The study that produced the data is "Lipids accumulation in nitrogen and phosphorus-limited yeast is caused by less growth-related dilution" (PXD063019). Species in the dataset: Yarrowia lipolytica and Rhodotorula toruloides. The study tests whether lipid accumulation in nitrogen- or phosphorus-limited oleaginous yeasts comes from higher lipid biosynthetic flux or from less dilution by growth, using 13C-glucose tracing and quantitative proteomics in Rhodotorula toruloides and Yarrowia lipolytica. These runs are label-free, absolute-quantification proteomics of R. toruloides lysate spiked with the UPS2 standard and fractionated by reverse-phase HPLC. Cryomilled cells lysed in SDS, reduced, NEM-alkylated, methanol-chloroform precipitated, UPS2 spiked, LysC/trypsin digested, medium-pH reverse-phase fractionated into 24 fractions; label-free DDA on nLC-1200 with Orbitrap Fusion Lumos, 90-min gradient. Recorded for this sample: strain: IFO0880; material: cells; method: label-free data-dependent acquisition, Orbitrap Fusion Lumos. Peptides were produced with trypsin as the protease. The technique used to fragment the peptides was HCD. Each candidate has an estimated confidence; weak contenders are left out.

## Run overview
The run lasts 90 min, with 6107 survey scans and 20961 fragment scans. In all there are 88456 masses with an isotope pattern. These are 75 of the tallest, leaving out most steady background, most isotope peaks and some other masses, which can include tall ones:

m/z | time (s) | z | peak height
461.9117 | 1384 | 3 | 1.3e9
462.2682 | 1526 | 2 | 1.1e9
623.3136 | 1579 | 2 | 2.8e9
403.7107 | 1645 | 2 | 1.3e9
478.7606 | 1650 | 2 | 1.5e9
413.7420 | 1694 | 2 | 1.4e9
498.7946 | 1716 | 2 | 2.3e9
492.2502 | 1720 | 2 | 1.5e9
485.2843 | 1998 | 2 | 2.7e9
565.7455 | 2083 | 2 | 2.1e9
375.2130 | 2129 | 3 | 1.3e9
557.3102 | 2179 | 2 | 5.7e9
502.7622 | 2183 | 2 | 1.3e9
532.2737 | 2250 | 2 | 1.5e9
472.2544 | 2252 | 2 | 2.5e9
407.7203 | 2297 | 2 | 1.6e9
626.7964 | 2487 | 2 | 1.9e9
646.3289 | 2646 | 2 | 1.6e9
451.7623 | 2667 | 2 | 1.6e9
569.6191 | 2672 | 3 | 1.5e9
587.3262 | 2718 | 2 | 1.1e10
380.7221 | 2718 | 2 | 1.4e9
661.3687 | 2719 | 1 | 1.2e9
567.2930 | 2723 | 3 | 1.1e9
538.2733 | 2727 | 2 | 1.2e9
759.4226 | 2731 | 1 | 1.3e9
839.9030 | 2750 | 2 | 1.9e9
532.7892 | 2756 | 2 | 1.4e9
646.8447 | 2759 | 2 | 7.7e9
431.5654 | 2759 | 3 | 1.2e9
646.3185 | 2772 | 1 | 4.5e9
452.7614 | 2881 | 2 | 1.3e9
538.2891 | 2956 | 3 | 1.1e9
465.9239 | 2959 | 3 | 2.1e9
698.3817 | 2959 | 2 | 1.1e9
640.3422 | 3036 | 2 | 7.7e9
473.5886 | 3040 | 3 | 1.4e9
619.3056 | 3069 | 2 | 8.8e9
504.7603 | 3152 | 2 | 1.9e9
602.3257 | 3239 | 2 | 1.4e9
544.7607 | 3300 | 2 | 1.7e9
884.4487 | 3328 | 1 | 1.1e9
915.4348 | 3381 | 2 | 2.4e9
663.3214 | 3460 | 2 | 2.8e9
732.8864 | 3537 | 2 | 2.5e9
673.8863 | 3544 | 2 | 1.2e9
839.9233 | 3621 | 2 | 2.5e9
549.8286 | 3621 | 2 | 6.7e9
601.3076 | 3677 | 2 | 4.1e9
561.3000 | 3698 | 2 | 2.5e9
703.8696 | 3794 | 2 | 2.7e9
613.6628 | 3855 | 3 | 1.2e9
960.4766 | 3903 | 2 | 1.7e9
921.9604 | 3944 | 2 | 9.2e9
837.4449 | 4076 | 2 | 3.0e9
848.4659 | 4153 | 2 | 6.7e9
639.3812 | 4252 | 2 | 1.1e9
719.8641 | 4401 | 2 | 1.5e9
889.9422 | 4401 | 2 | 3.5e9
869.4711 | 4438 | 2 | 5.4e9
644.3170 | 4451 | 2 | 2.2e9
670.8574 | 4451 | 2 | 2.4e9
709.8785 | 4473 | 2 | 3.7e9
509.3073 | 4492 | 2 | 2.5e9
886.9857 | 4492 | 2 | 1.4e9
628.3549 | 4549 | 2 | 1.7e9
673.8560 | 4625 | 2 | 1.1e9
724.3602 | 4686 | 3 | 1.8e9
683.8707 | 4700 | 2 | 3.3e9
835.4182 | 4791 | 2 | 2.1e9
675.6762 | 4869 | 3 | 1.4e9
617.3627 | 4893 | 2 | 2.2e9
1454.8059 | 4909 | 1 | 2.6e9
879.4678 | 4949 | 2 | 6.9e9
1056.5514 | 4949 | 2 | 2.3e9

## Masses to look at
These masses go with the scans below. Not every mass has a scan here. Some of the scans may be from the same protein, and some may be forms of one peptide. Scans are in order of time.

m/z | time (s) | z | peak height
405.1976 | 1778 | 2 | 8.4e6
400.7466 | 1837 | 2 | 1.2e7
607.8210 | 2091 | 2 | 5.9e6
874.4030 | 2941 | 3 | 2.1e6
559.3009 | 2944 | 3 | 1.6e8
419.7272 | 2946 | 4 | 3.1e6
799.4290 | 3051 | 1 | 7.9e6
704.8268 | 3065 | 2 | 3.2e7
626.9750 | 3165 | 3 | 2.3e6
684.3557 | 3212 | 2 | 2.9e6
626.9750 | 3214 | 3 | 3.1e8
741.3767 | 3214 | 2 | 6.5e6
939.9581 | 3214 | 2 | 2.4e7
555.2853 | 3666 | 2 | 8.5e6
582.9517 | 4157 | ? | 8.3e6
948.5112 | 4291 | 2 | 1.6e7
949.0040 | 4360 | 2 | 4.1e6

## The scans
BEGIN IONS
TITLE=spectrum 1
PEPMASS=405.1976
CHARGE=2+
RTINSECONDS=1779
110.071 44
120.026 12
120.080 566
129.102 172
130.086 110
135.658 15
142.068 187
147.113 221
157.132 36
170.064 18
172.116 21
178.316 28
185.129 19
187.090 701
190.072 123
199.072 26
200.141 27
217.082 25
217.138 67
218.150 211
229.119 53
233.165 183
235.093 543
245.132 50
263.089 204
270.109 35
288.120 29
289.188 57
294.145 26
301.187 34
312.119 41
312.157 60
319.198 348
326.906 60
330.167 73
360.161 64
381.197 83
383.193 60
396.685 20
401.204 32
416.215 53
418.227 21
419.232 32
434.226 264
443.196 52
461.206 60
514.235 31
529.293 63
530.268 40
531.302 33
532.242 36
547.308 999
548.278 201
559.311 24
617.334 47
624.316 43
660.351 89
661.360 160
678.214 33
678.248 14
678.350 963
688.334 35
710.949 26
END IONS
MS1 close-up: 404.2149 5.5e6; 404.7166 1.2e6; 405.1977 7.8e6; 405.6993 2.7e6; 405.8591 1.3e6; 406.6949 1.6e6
Suggested sequence: MMIDTAK (0.99)
Source protein: P-loop containing nucleoside triphosphate hydrolase protein (AAT19DRAFT_14112, A0A2T0AAQ8)
Annotation: {"129.102": "y1-H2O", "130.086": "y1-NH3", "147.113": "y1", "199.072": "int DT-H2O", "200.141": "y2-H2O", "217.082": "int DT", "217.138": "int MI-CO", "218.150": "y2", "229.119": "int ID", "235.093": "a2", "245.132": "int MI", "263.089": "b2", "270.109": "int DTA-H2O", "288.120": "int DTA", "301.187": "y3-H2O", "312.157": "int IDT-H2O", "319.198": "y3", "330.167": "int IDT", "360.161": "int MID", "396.685": "parent-NH3^2+", "401.204": "int IDTA", "416.215": "y4-H2O", "434.226": "y4", "461.206": "int MIDT", "547.308": "y5", "678.350": "y6"}

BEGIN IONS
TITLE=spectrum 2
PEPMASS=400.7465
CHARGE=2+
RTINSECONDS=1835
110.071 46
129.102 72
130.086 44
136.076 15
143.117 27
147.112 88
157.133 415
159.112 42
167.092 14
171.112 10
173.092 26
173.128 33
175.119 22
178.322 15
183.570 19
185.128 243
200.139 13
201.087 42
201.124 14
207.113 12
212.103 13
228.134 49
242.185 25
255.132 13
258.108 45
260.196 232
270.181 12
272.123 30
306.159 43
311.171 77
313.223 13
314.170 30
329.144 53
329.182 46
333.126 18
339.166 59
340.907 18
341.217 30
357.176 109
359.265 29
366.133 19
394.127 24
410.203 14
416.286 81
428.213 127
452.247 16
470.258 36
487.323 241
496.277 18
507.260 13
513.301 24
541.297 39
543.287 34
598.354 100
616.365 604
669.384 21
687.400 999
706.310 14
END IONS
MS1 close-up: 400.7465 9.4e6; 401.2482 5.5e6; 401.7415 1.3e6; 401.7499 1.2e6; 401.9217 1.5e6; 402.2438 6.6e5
Suggested sequence: IAEAGVIK (0.99)
Source protein: P-loop containing nucleoside triphosphate hydrolase protein (AAT19DRAFT_14112, A0A2T0AAQ8)
Annotation: {"129.102": "y1-H2O", "130.086": "y1-NH3", "147.112": "y1", "157.133": "a2", "173.092": "int AE-CO", "185.128": "b2", "201.087": "int AE", "228.134": "int AGV", "242.185": "y2-H2O", "258.108": "int EAG", "260.196": "y2", "270.181": "int GVI", "272.123": "int AEA", "314.170": "b3", "329.144": "int AEAG", "341.217": "int AGVI", "357.176": "int EAGV", "359.265": "y3", "416.286": "y4", "487.323": "y5", "513.301": "a6", "541.297": "b6", "598.354": "y6-H2O", "616.365": "y6", "687.400": "y7"}

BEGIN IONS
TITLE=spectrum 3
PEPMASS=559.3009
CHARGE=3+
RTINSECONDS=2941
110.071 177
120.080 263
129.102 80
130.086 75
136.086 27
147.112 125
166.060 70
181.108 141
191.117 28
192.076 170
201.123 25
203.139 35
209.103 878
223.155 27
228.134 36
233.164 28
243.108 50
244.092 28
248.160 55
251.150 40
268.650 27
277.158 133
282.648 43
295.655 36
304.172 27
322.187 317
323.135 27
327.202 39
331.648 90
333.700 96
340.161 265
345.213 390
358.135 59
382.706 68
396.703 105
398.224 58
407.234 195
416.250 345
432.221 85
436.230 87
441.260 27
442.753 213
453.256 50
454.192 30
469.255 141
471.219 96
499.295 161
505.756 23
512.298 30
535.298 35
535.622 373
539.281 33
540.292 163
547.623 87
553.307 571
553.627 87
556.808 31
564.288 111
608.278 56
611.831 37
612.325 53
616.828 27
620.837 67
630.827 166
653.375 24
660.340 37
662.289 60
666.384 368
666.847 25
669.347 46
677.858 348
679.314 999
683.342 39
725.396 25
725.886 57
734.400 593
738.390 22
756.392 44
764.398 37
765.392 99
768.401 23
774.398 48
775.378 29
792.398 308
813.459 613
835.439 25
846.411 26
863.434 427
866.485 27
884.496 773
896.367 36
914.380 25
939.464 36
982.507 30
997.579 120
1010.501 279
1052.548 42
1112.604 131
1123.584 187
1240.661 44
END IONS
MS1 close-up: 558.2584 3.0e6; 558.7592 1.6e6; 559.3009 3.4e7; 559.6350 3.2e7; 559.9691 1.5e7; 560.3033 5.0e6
Suggested sequence: AHINQDIAFLHAPTK (0.99)
Source protein: FGENESH: predicted gene_4.13 protein (FGENESH: predicted gene_4.13, A0A0K3CGT2)
Annotation: {"110.071": "imm H", "120.080": "imm F", "129.102": "y1-H2O", "130.086": "y1-NH3", "147.112": "y1", "181.108": "a2", "209.103": "b2", "223.155": "int HI-CO", "228.134": "int IN", "243.108": "int NQ", "244.092": "int QD", "248.160": "y2", "251.150": "int HI", "277.158": "y5^2+", "282.648": "b5^2+", "322.187": "b3", "327.202": "y3-H2O", "331.648": "b6-NH3^2+", "333.700": "y6^2+", "340.161": "b6^2+", "345.213": "y3", "358.135": "int NQD", "396.703": "b7^2+", "398.224": "y7-H2O^2+", "407.234": "y7^2+", "416.250": "y4", "432.221": "b8^2+", "436.230": "b4", "442.753": "y8^2+", "469.255": "int AFLH", "471.219": "int INQD", "499.295": "y9^2+", "505.756": "b9^2+", "535.298": "y5-H2O", "535.622": "y14^3+", "553.307": "y5", "553.627": "parent-NH3^3+", "556.808": "y10^2+", "564.288": "b5", "611.831": "y11-H2O^2+", "612.325": "y11-NH3^2+", "620.837": "y11^2+", "630.827": "b11^2+", "662.289": "b6-NH3", "669.347": "y12-NH3^2+", "677.858": "y12^2+", "679.314": "b6", "725.396": "y13-H2O^2+", "725.886": "y13-NH3^2+", "734.400": "y13^2+", "756.392": "b14-H2O^2+", "765.392": "b14^2+", "775.378": "b7-NH3", "792.398": "b7", "813.459": "y7", "835.439": "a8", "846.411": "b8-NH3", "863.434": "b8", "866.485": "y8-H2O", "884.496": "y8", "982.507": "a9", "997.579": "y9", "1010.501": "b9", "1112.604": "y10", "1123.584": "b10", "1240.661": "y11"}

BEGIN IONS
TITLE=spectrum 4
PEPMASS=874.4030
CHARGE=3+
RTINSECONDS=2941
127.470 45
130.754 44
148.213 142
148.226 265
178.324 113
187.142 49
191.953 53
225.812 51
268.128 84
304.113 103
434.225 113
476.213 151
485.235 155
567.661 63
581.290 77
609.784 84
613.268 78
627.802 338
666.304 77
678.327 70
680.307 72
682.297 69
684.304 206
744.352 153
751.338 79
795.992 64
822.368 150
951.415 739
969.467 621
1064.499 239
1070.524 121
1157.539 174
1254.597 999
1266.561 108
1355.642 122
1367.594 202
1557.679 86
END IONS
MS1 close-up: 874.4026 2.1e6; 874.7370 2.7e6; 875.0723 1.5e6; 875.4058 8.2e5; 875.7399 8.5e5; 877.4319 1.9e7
Suggested sequence: AAPHTSDAAEISDTPSTPQYFSAEK (0.99)
Source protein: GTPase (FGENESH: predicted gene_2.160, A0A0K3C9D0)
Annotation: {"304.113": "int TSD", "434.225": "y4", "476.213": "b10^2+", "485.235": "y8^2+", "581.290": "y5", "627.802": "y11^2+", "678.327": "y12^2+", "680.307": "b7", "684.304": "b14^2+", "744.352": "y6", "751.338": "b8", "822.368": "b9", "951.415": "b10", "969.467": "y8", "1064.499": "b11", "1070.524": "y9", "1157.539": "y10", "1254.597": "y11", "1266.561": "b13", "1355.642": "y12", "1367.594": "b14", "1557.679": "y14"}

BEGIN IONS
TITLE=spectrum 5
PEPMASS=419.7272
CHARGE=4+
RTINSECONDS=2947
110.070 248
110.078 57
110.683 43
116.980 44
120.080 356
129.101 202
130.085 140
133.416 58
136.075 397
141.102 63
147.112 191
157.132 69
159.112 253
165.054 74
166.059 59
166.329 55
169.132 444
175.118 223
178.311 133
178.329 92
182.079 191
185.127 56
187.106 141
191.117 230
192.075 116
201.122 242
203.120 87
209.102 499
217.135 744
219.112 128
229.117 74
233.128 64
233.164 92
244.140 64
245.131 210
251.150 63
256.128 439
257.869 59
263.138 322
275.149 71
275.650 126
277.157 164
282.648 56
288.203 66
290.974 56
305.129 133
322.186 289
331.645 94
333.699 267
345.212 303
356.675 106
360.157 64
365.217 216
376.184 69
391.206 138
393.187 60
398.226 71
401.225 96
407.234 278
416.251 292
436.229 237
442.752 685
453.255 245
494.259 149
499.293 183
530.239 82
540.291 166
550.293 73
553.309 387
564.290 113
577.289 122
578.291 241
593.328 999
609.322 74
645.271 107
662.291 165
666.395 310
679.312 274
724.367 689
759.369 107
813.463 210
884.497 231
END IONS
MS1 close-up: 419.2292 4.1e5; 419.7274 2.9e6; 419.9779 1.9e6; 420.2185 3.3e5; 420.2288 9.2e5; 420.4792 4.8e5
The same neutral mass as scan 3, in a different charge state and at about the same time. The peaks in common include scan 3's y5, y5^2+, y6^2+, y7, y7^2+, y8, y8^2+ and y9^2+.
Suggested sequence: AHINQDIAFLHAPTK (0.99)
Source protein: FGENESH: predicted gene_4.13 protein (FGENESH: predicted gene_4.13, A0A0K3CGT2)
Annotation: {"110.070": "imm H", "120.080": "imm F", "129.101": "y1-H2O", "130.085": "y1-NH3", "147.112": "y1", "209.102": "b2", "277.157": "y5^2+", "282.648": "b5^2+", "322.186": "b3", "331.645": "b6-NH3^2+", "333.699": "y6^2+", "345.212": "y3", "398.226": "y7-H2O^2+", "407.234": "y7^2+", "416.251": "y4", "436.229": "b4", "442.752": "y8^2+", "499.293": "y9^2+", "553.309": "y5", "564.290": "b5", "662.291": "b6-NH3", "666.395": "y6", "679.312": "b6", "813.463": "y7", "884.497": "y8"}

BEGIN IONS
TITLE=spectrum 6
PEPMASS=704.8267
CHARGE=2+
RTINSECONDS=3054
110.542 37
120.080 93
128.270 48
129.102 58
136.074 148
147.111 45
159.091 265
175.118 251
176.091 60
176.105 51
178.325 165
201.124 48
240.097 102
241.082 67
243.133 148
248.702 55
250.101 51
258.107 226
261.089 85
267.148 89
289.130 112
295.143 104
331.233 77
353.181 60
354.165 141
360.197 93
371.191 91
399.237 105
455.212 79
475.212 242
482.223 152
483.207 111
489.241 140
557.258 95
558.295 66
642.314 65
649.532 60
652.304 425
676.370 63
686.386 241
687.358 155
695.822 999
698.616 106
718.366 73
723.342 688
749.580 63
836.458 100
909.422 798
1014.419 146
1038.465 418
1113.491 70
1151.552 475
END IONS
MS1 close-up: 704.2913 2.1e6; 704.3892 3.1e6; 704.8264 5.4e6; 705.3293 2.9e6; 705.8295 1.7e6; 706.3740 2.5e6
Suggested sequence: QELEWAYEANR (0.99)
Source protein: GTPase (FGENESH: predicted gene_2.160, A0A0K3C9D0)
Annotation: {"136.074": "imm Y", "159.091": "imm W", "175.118": "y1", "240.097": "b2-H2O", "241.082": "b2-NH3", "243.133": "int EL", "258.107": "b2", "353.181": "b3-H2O", "354.165": "b3-NH3", "360.197": "y3", "371.191": "b3", "455.212": "y7^2+", "482.223": "b4-H2O", "483.207": "b4-NH3", "489.241": "y4", "652.304": "y5", "695.822": "parent-H2O^2+", "723.342": "y6", "909.422": "y7", "1038.465": "y8", "1151.552": "y9"}

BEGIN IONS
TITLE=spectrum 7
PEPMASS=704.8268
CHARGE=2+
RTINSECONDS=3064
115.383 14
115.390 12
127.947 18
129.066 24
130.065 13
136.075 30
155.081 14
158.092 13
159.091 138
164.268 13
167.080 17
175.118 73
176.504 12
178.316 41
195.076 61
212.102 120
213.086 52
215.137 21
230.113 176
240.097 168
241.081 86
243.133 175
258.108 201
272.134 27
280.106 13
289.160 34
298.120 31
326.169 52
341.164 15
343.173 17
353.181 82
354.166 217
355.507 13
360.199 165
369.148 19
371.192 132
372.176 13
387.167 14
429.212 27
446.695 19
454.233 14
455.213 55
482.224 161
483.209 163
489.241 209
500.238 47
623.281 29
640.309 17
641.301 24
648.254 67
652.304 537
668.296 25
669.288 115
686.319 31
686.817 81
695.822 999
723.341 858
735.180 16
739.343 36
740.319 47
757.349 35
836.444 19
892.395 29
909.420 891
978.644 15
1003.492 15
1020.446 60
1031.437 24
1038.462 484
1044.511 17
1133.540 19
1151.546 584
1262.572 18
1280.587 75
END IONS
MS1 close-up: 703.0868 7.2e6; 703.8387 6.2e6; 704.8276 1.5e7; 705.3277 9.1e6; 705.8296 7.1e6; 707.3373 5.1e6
The same precursor as scan 6 and at about the same time. The peaks in common include scan 6's y3, y4, y5, y6, y7, y7^2+, y8 and y9.
Suggested sequence: QELEWAYEANR (0.99)
Source protein: GTPase (FGENESH: predicted gene_2.160, A0A0K3C9D0)
Annotation: {"136.075": "imm Y", "158.092": "y1-NH3", "159.091": "imm W", "175.118": "y1", "215.137": "int EL-CO", "230.113": "a2", "240.097": "b2-H2O", "241.081": "b2-NH3", "243.133": "int EL", "258.108": "b2", "272.134": "y2-NH3", "289.160": "y2", "343.173": "y3-NH3", "353.181": "b3-H2O", "354.166": "b3-NH3", "360.199": "y3", "371.192": "b3", "372.176": "int ELE", "387.167": "int EWA", "429.212": "int LEW", "446.695": "y7-NH3^2+", "455.213": "y7^2+", "482.224": "b4-H2O", "483.209": "b4-NH3", "489.241": "y4", "500.238": "b4", "652.304": "y5", "668.296": "b5-H2O", "669.288": "b5-NH3", "686.319": "b5", "695.822": "parent-H2O^2+", "723.341": "y6", "739.343": "b6-H2O", "740.319": "b6-NH3", "757.349": "b6", "892.395": "y7-NH3", "909.420": "y7", "1020.446": "y8-H2O", "1031.437": "b8-H2O", "1038.462": "y8", "1133.540": "y9-H2O", "1151.546": "y9", "1262.572": "y10-H2O", "1280.587": "y10"}

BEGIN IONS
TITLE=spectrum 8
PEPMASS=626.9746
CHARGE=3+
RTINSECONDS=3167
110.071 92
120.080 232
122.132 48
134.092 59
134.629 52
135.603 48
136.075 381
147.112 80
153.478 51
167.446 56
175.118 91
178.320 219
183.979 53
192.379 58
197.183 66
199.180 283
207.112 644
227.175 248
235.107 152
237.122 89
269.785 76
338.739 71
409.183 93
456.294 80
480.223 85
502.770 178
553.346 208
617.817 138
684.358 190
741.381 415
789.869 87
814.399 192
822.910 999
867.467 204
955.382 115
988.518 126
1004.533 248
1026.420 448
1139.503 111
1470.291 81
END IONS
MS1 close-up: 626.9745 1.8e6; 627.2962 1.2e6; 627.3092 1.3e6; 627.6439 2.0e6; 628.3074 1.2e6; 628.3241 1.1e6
Suggested sequence: SFYNSYIHGQEPPLAR (0.99)
Source protein: FGENESH: predicted gene_1.535 protein (FGENESH: predicted gene_1.535, A0A0K3C4U7)
Annotation: {"110.071": "imm H", "120.080": "imm F", "136.075": "imm Y", "175.118": "y1", "207.112": "a2", "235.107": "b2", "456.294": "y4", "502.770": "y9^2+", "553.346": "y5", "684.358": "y12^2+", "741.381": "y13^2+", "814.399": "y14-NH3^2+", "822.910": "y14^2+", "867.467": "y8", "1004.533": "y9"}

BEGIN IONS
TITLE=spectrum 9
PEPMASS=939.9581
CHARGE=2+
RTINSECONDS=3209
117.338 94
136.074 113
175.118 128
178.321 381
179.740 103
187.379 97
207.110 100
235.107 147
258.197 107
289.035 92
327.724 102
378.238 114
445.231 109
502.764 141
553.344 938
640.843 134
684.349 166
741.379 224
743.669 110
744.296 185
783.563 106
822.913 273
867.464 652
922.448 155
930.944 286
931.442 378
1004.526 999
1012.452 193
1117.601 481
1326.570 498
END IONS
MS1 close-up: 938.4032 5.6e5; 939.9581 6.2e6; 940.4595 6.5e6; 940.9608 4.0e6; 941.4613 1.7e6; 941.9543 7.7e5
Same neutral mass as scan 8, in a different charge state. Recurring here: scan 8's y1, y5, y8, y9, y9^2+, y12^2+, y13^2+ and y14^2+.
Suggested sequence: SFYNSYIHGQEPPLAR (0.99)
Source protein: FGENESH: predicted gene_1.535 protein (FGENESH: predicted gene_1.535, A0A0K3C4U7)
Annotation: {"136.074": "imm Y", "175.118": "y1", "207.110": "a2", "235.107": "b2", "502.764": "y9^2+", "553.344": "y5", "640.843": "y11^2+", "684.349": "y12^2+", "741.379": "y13^2+", "744.296": "b6-H2O", "822.913": "y14^2+", "867.464": "y8", "930.944": "parent-H2O^2+", "931.442": "parent-NH3^2+", "1004.526": "y9", "1012.452": "b8", "1117.601": "y10", "1326.570": "b11"}

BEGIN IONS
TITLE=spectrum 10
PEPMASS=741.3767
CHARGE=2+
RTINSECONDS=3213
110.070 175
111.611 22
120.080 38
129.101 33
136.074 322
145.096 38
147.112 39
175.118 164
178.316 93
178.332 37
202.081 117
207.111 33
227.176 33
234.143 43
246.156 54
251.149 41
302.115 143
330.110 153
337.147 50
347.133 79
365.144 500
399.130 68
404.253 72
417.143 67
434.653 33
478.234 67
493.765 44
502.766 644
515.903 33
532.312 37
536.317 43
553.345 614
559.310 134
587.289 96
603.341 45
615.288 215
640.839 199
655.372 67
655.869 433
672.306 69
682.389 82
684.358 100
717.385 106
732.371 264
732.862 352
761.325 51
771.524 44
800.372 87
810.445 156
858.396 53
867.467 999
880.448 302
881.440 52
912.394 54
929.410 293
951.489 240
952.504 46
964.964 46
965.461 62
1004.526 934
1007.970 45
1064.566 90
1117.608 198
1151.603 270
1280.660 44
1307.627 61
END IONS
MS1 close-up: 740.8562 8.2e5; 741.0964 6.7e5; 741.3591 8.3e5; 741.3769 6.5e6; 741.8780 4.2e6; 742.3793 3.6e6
Compared with scan 9, the neutral mass is about 397.16 Da lighter. The two peak together, so the shorter may have broken off the longer in the ion source. Shared peaks include that scan's y1, y5, y8, y9, y9^2+, y10, y11^2+ and y12^2+. Shifted by that mass: scan 9's b8 to 615.288 (b5 here), b11 to 929.410 (b8 here).
Suggested sequence: NSYIHGQEPPLAR (0.99)
Source protein: FGENESH: predicted gene_1.535 protein (FGENESH: predicted gene_1.535, A0A0K3C4U7)
Annotation: {"110.070": "imm H", "136.074": "imm Y", "175.118": "y1", "202.081": "b2", "246.156": "y2", "251.149": "int IH", "337.147": "a3", "347.133": "b3-H2O", "365.144": "b3", "478.234": "b4", "493.765": "y9-H2O^2+", "502.766": "y9^2+", "536.317": "y5-NH3", "553.345": "y5", "559.310": "y10^2+", "587.289": "a5", "615.288": "b5", "640.839": "y11^2+", "672.306": "b6", "682.389": "y6", "684.358": "y12^2+", "732.371": "parent-H2O^2+", "732.862": "parent-NH3^2+", "800.372": "b7", "810.445": "y7", "867.467": "y8", "912.394": "b8-NH3", "929.410": "b8", "1004.526": "y9", "1117.608": "y10", "1280.660": "y11", "1307.627": "b12"}

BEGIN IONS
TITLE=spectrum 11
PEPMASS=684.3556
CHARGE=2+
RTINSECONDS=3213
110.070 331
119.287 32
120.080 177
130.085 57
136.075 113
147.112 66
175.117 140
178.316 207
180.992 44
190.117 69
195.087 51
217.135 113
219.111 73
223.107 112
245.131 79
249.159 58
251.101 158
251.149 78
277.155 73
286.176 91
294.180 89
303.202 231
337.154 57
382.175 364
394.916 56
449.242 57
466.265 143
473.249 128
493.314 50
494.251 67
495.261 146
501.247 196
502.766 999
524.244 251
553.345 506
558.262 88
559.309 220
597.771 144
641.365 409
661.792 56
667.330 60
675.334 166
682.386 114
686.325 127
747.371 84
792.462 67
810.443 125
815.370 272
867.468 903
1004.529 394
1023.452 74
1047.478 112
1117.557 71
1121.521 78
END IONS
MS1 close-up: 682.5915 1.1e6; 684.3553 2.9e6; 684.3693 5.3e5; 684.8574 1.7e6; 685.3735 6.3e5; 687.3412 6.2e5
Relative to scan 10, this peptide measures about 114.04 Da lighter. Recurring here: scan 10's y1, y5, y6, y7, y8, y9, y9^2+ and y10^2+. Shifted by that mass: scan 10's b3 to 251.101 (b2 here), b5 to 501.247 (b4 here), b6 to 558.262 (b5 here), b7 to 686.325 (b6 here), b8 to 815.370 (b7 here).
Suggested sequence: SYIHGQEPPLAR (0.99)
Source protein: FGENESH: predicted gene_1.535 protein (FGENESH: predicted gene_1.535, A0A0K3C4U7)
Annotation: {"110.070": "imm H", "136.075": "imm Y", "175.117": "y1", "195.087": "int HG", "223.107": "a2", "249.159": "int YI-CO", "251.101": "b2", "251.149": "int IH", "277.155": "int YI", "473.249": "a4", "494.251": "y9-NH3^2+", "501.247": "b4", "502.766": "y9^2+", "553.345": "y5", "558.262": "b5", "559.309": "y10^2+", "682.386": "y6", "686.325": "b6", "810.443": "y7", "815.370": "b7", "867.468": "y8", "1004.529": "y9"}

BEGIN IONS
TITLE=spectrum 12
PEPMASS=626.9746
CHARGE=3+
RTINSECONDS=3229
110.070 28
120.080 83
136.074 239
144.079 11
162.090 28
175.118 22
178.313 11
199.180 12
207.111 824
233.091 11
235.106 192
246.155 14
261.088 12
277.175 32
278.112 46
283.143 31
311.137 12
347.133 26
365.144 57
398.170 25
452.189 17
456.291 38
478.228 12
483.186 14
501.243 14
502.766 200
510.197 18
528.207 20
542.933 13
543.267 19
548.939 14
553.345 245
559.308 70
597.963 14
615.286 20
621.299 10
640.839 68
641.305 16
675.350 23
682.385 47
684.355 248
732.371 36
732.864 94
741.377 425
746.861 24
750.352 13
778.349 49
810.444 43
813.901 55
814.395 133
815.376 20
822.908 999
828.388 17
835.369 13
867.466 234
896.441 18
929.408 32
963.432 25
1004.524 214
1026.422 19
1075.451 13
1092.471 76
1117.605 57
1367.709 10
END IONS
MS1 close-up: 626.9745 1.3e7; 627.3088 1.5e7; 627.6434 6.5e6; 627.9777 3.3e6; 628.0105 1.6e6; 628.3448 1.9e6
The same precursor as scan 8. Recurring here: scan 8's y4, y5, y8, y9, y9^2+, y12^2+, y13^2+ and y14^2+.
Suggested sequence: SFYNSYIHGQEPPLAR (0.99)
Source protein: FGENESH: predicted gene_1.535 protein (FGENESH: predicted gene_1.535, A0A0K3C4U7)
Annotation: {"110.070": "imm H", "120.080": "imm F", "136.074": "imm Y", "175.118": "y1", "207.111": "a2", "235.106": "b2", "246.155": "y2", "277.175": "y5^2+", "278.112": "int YN", "283.143": "int FY-CO", "311.137": "int FY", "347.133": "int YNS-H2O", "365.144": "int YNS", "398.170": "b3", "452.189": "int HGQE", "456.291": "y4", "478.228": "int NSYI", "501.243": "int SYIH", "502.766": "y9^2+", "528.207": "int YNSY", "548.939": "y14^3+", "553.345": "y5", "559.308": "y10^2+", "597.963": "y15^3+", "621.299": "parent-NH3^3+", "640.839": "y11^2+", "675.350": "y12-H2O^2+", "682.385": "y6", "684.355": "y12^2+", "732.371": "y13-H2O^2+", "732.864": "y13-NH3^2+", "741.377": "y13^2+", "810.444": "y7", "813.901": "y14-H2O^2+", "814.395": "y14-NH3^2+", "822.908": "y14^2+", "867.466": "y8", "896.441": "y15^2+", "1004.524": "y9", "1117.605": "y10", "1367.709": "y12"}

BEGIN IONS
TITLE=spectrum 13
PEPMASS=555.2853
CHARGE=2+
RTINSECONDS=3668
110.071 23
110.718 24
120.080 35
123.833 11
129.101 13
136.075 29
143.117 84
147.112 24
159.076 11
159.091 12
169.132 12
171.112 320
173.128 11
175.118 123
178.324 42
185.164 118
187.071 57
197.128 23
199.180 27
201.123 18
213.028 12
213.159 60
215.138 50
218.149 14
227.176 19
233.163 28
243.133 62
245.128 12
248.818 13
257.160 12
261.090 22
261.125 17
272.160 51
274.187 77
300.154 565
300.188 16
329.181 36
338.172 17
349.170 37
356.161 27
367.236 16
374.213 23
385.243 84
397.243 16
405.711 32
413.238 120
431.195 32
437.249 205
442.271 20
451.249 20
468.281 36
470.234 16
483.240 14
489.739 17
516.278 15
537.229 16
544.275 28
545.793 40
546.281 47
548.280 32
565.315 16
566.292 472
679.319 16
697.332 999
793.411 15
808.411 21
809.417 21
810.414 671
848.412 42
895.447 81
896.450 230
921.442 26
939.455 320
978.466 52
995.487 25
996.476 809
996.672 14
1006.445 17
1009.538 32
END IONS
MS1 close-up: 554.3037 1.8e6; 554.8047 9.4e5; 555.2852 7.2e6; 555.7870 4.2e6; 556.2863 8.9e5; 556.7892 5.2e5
Suggested sequence: LGELMEYVR (0.99)
Source protein: GTPase (FGENESH: predicted gene_2.160, A0A0K3C9D0)
Annotation: {"136.075": "imm Y", "143.117": "a2", "159.076": "int GE-CO", "171.112": "b2", "175.118": "y1", "187.071": "int GE", "215.138": "int EL-CO", "243.133": "int EL", "257.160": "y2-NH3", "261.090": "int ME", "272.160": "a3", "274.187": "y2", "300.154": "b3", "349.170": "y5^2+", "385.243": "a4", "405.711": "y6^2+", "413.238": "b4", "431.195": "int GELM", "437.249": "y3", "470.234": "y7^2+", "489.739": "y8-H2O^2+", "544.275": "b5", "546.281": "parent-H2O^2+", "548.280": "y4-H2O", "566.292": "y4", "679.319": "y5-H2O", "697.332": "y5", "810.414": "y6", "921.442": "y7-H2O", "939.455": "y7", "978.466": "y8-H2O", "996.476": "y8"}

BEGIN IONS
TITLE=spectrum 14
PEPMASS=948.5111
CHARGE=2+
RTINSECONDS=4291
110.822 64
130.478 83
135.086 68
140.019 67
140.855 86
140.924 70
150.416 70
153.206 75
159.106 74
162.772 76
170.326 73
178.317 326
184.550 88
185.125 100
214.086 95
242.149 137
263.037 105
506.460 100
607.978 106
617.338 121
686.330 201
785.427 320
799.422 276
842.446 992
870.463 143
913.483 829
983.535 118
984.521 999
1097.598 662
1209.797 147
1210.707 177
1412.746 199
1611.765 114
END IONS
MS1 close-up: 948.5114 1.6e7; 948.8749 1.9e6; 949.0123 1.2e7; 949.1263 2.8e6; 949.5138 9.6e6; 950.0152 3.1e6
Suggested sequence: LGIAESDILAAGPAGNGITR (0.90)
Source protein: histone deacetylase (AAT19DRAFT_16078, A0A2T0A5N9)
Annotation: {"242.149": "int GIA", "617.338": "y6", "686.330": "b7", "785.427": "y8", "799.422": "b8", "842.446": "y9", "913.483": "y10", "983.535": "b10", "984.521": "y11", "1097.598": "y12", "1210.707": "y13", "1412.746": "y15"}

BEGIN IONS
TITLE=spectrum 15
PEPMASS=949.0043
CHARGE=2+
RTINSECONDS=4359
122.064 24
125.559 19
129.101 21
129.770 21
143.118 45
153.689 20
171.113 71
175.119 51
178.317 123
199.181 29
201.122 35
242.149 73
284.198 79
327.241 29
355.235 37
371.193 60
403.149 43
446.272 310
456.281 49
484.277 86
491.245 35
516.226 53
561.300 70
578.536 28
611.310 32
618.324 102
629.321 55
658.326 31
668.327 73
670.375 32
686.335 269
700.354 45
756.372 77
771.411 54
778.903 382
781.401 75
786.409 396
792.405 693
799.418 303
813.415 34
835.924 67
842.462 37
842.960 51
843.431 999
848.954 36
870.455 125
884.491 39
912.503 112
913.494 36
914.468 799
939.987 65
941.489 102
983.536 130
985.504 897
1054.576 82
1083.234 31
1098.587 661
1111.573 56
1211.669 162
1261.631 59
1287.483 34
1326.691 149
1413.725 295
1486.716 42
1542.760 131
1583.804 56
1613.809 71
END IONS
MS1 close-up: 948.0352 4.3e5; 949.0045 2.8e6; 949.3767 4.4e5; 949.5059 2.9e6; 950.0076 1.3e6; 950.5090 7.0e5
Compared with scan 14, the neutral mass is about 0.99 Da heavier. Recurring here: that scan's b7, b8 and b10. Moved by the same mass: scan 14's y6 to 618.324, y8 to 786.409, y9 to 843.431, y10 to 914.468, y11 to 985.504.
Suggested sequence: LGIAESDILAAGPAGN[Deamidated]GITR (0.99)
Source protein: histone deacetylase (AAT19DRAFT_16078, A0A2T0A5N9)
Annotation: {"143.118": "a2", "171.113": "b2", "175.119": "y1", "242.149": "int GIA", "284.198": "b3", "327.241": "a4", "355.235": "b4", "371.193": "int GIAE", "446.272": "y4", "456.281": "a5", "484.277": "b5", "561.300": "y5", "618.324": "y6", "668.327": "b7-H2O", "686.335": "b7", "781.401": "b8-H2O", "786.409": "y8", "799.418": "b8", "843.431": "y9", "912.503": "b9", "914.468": "y10", "983.536": "b10", "985.504": "y11", "1054.576": "b11", "1098.587": "y12", "1211.669": "y13", "1326.691": "y14", "1413.725": "y15", "1542.760": "y16", "1613.809": "y17"}

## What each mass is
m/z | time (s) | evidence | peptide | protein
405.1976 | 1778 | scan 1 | MMIDTAK | P-loop containing nucleoside triphosphate hydrolase protein (A0A2T0AAQ8)
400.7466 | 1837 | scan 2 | IAEAGVIK | P-loop containing nucleoside triphosphate hydrolase protein (A0A2T0AAQ8)
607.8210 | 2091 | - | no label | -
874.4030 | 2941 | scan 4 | AAPHTSDAAEISDTPSTPQYFSAEK | GTPase (A0A0K3C9D0)
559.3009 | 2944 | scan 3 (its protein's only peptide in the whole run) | AHINQDIAFLHAPTK | FGENESH: predicted gene_4.13 protein (A0A0K3CGT2) (rests on one peptide)
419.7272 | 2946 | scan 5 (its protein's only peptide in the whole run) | AHINQDIAFLHAPTK | FGENESH: predicted gene_4.13 protein (A0A0K3CGT2) (rests on one peptide)
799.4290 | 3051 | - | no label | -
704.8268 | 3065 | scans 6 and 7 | QELEWAYEANR | GTPase (A0A0K3C9D0)
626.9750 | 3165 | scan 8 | SFYNSYIHGQEPPLAR | FGENESH: predicted gene_1.535 protein (A0A0K3C4U7)
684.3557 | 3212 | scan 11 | SYIHGQEPPLAR | FGENESH: predicted gene_1.535 protein (A0A0K3C4U7)
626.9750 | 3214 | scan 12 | SFYNSYIHGQEPPLAR | FGENESH: predicted gene_1.535 protein (A0A0K3C4U7)
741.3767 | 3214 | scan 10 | NSYIHGQEPPLAR | FGENESH: predicted gene_1.535 protein (A0A0K3C4U7)
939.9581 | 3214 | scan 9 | SFYNSYIHGQEPPLAR | FGENESH: predicted gene_1.535 protein (A0A0K3C4U7)
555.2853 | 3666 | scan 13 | LGELMEYVR | GTPase (A0A0K3C9D0)
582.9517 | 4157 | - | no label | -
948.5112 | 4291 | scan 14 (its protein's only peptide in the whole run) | LGIAESDILAAGPAGNGITR | histone deacetylase (A0A2T0A5N9) (rests on one peptide)
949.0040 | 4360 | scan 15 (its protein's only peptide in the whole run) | LGIAESDILAAGPAGN[Deamidated]GITR | histone deacetylase (A0A2T0A5N9) (rests on one peptide)

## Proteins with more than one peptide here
- Scans 1 and 2: 2 peptides of P-loop containing nucleoside triphosphate hydrolase protein (AAT19DRAFT_14112, A0A2T0AAQ8). These scans cover residues 94-101 and 1086-1092 of its 1135 residues.
- Scans 4, 6, 7 and 13: 3 peptides of GTPase (FGENESH: predicted gene_2.160, A0A0K3C9D0). These scans cover residues 167-177, 405-429 and 580-588 of its 658 residues.
- Scans 8, 9, 10, 11 and 12: 3 peptides of FGENESH: predicted gene_1.535 protein (FGENESH: predicted gene_1.535, A0A0K3C4U7). These scans cover residues 139-154 of its 261 residues.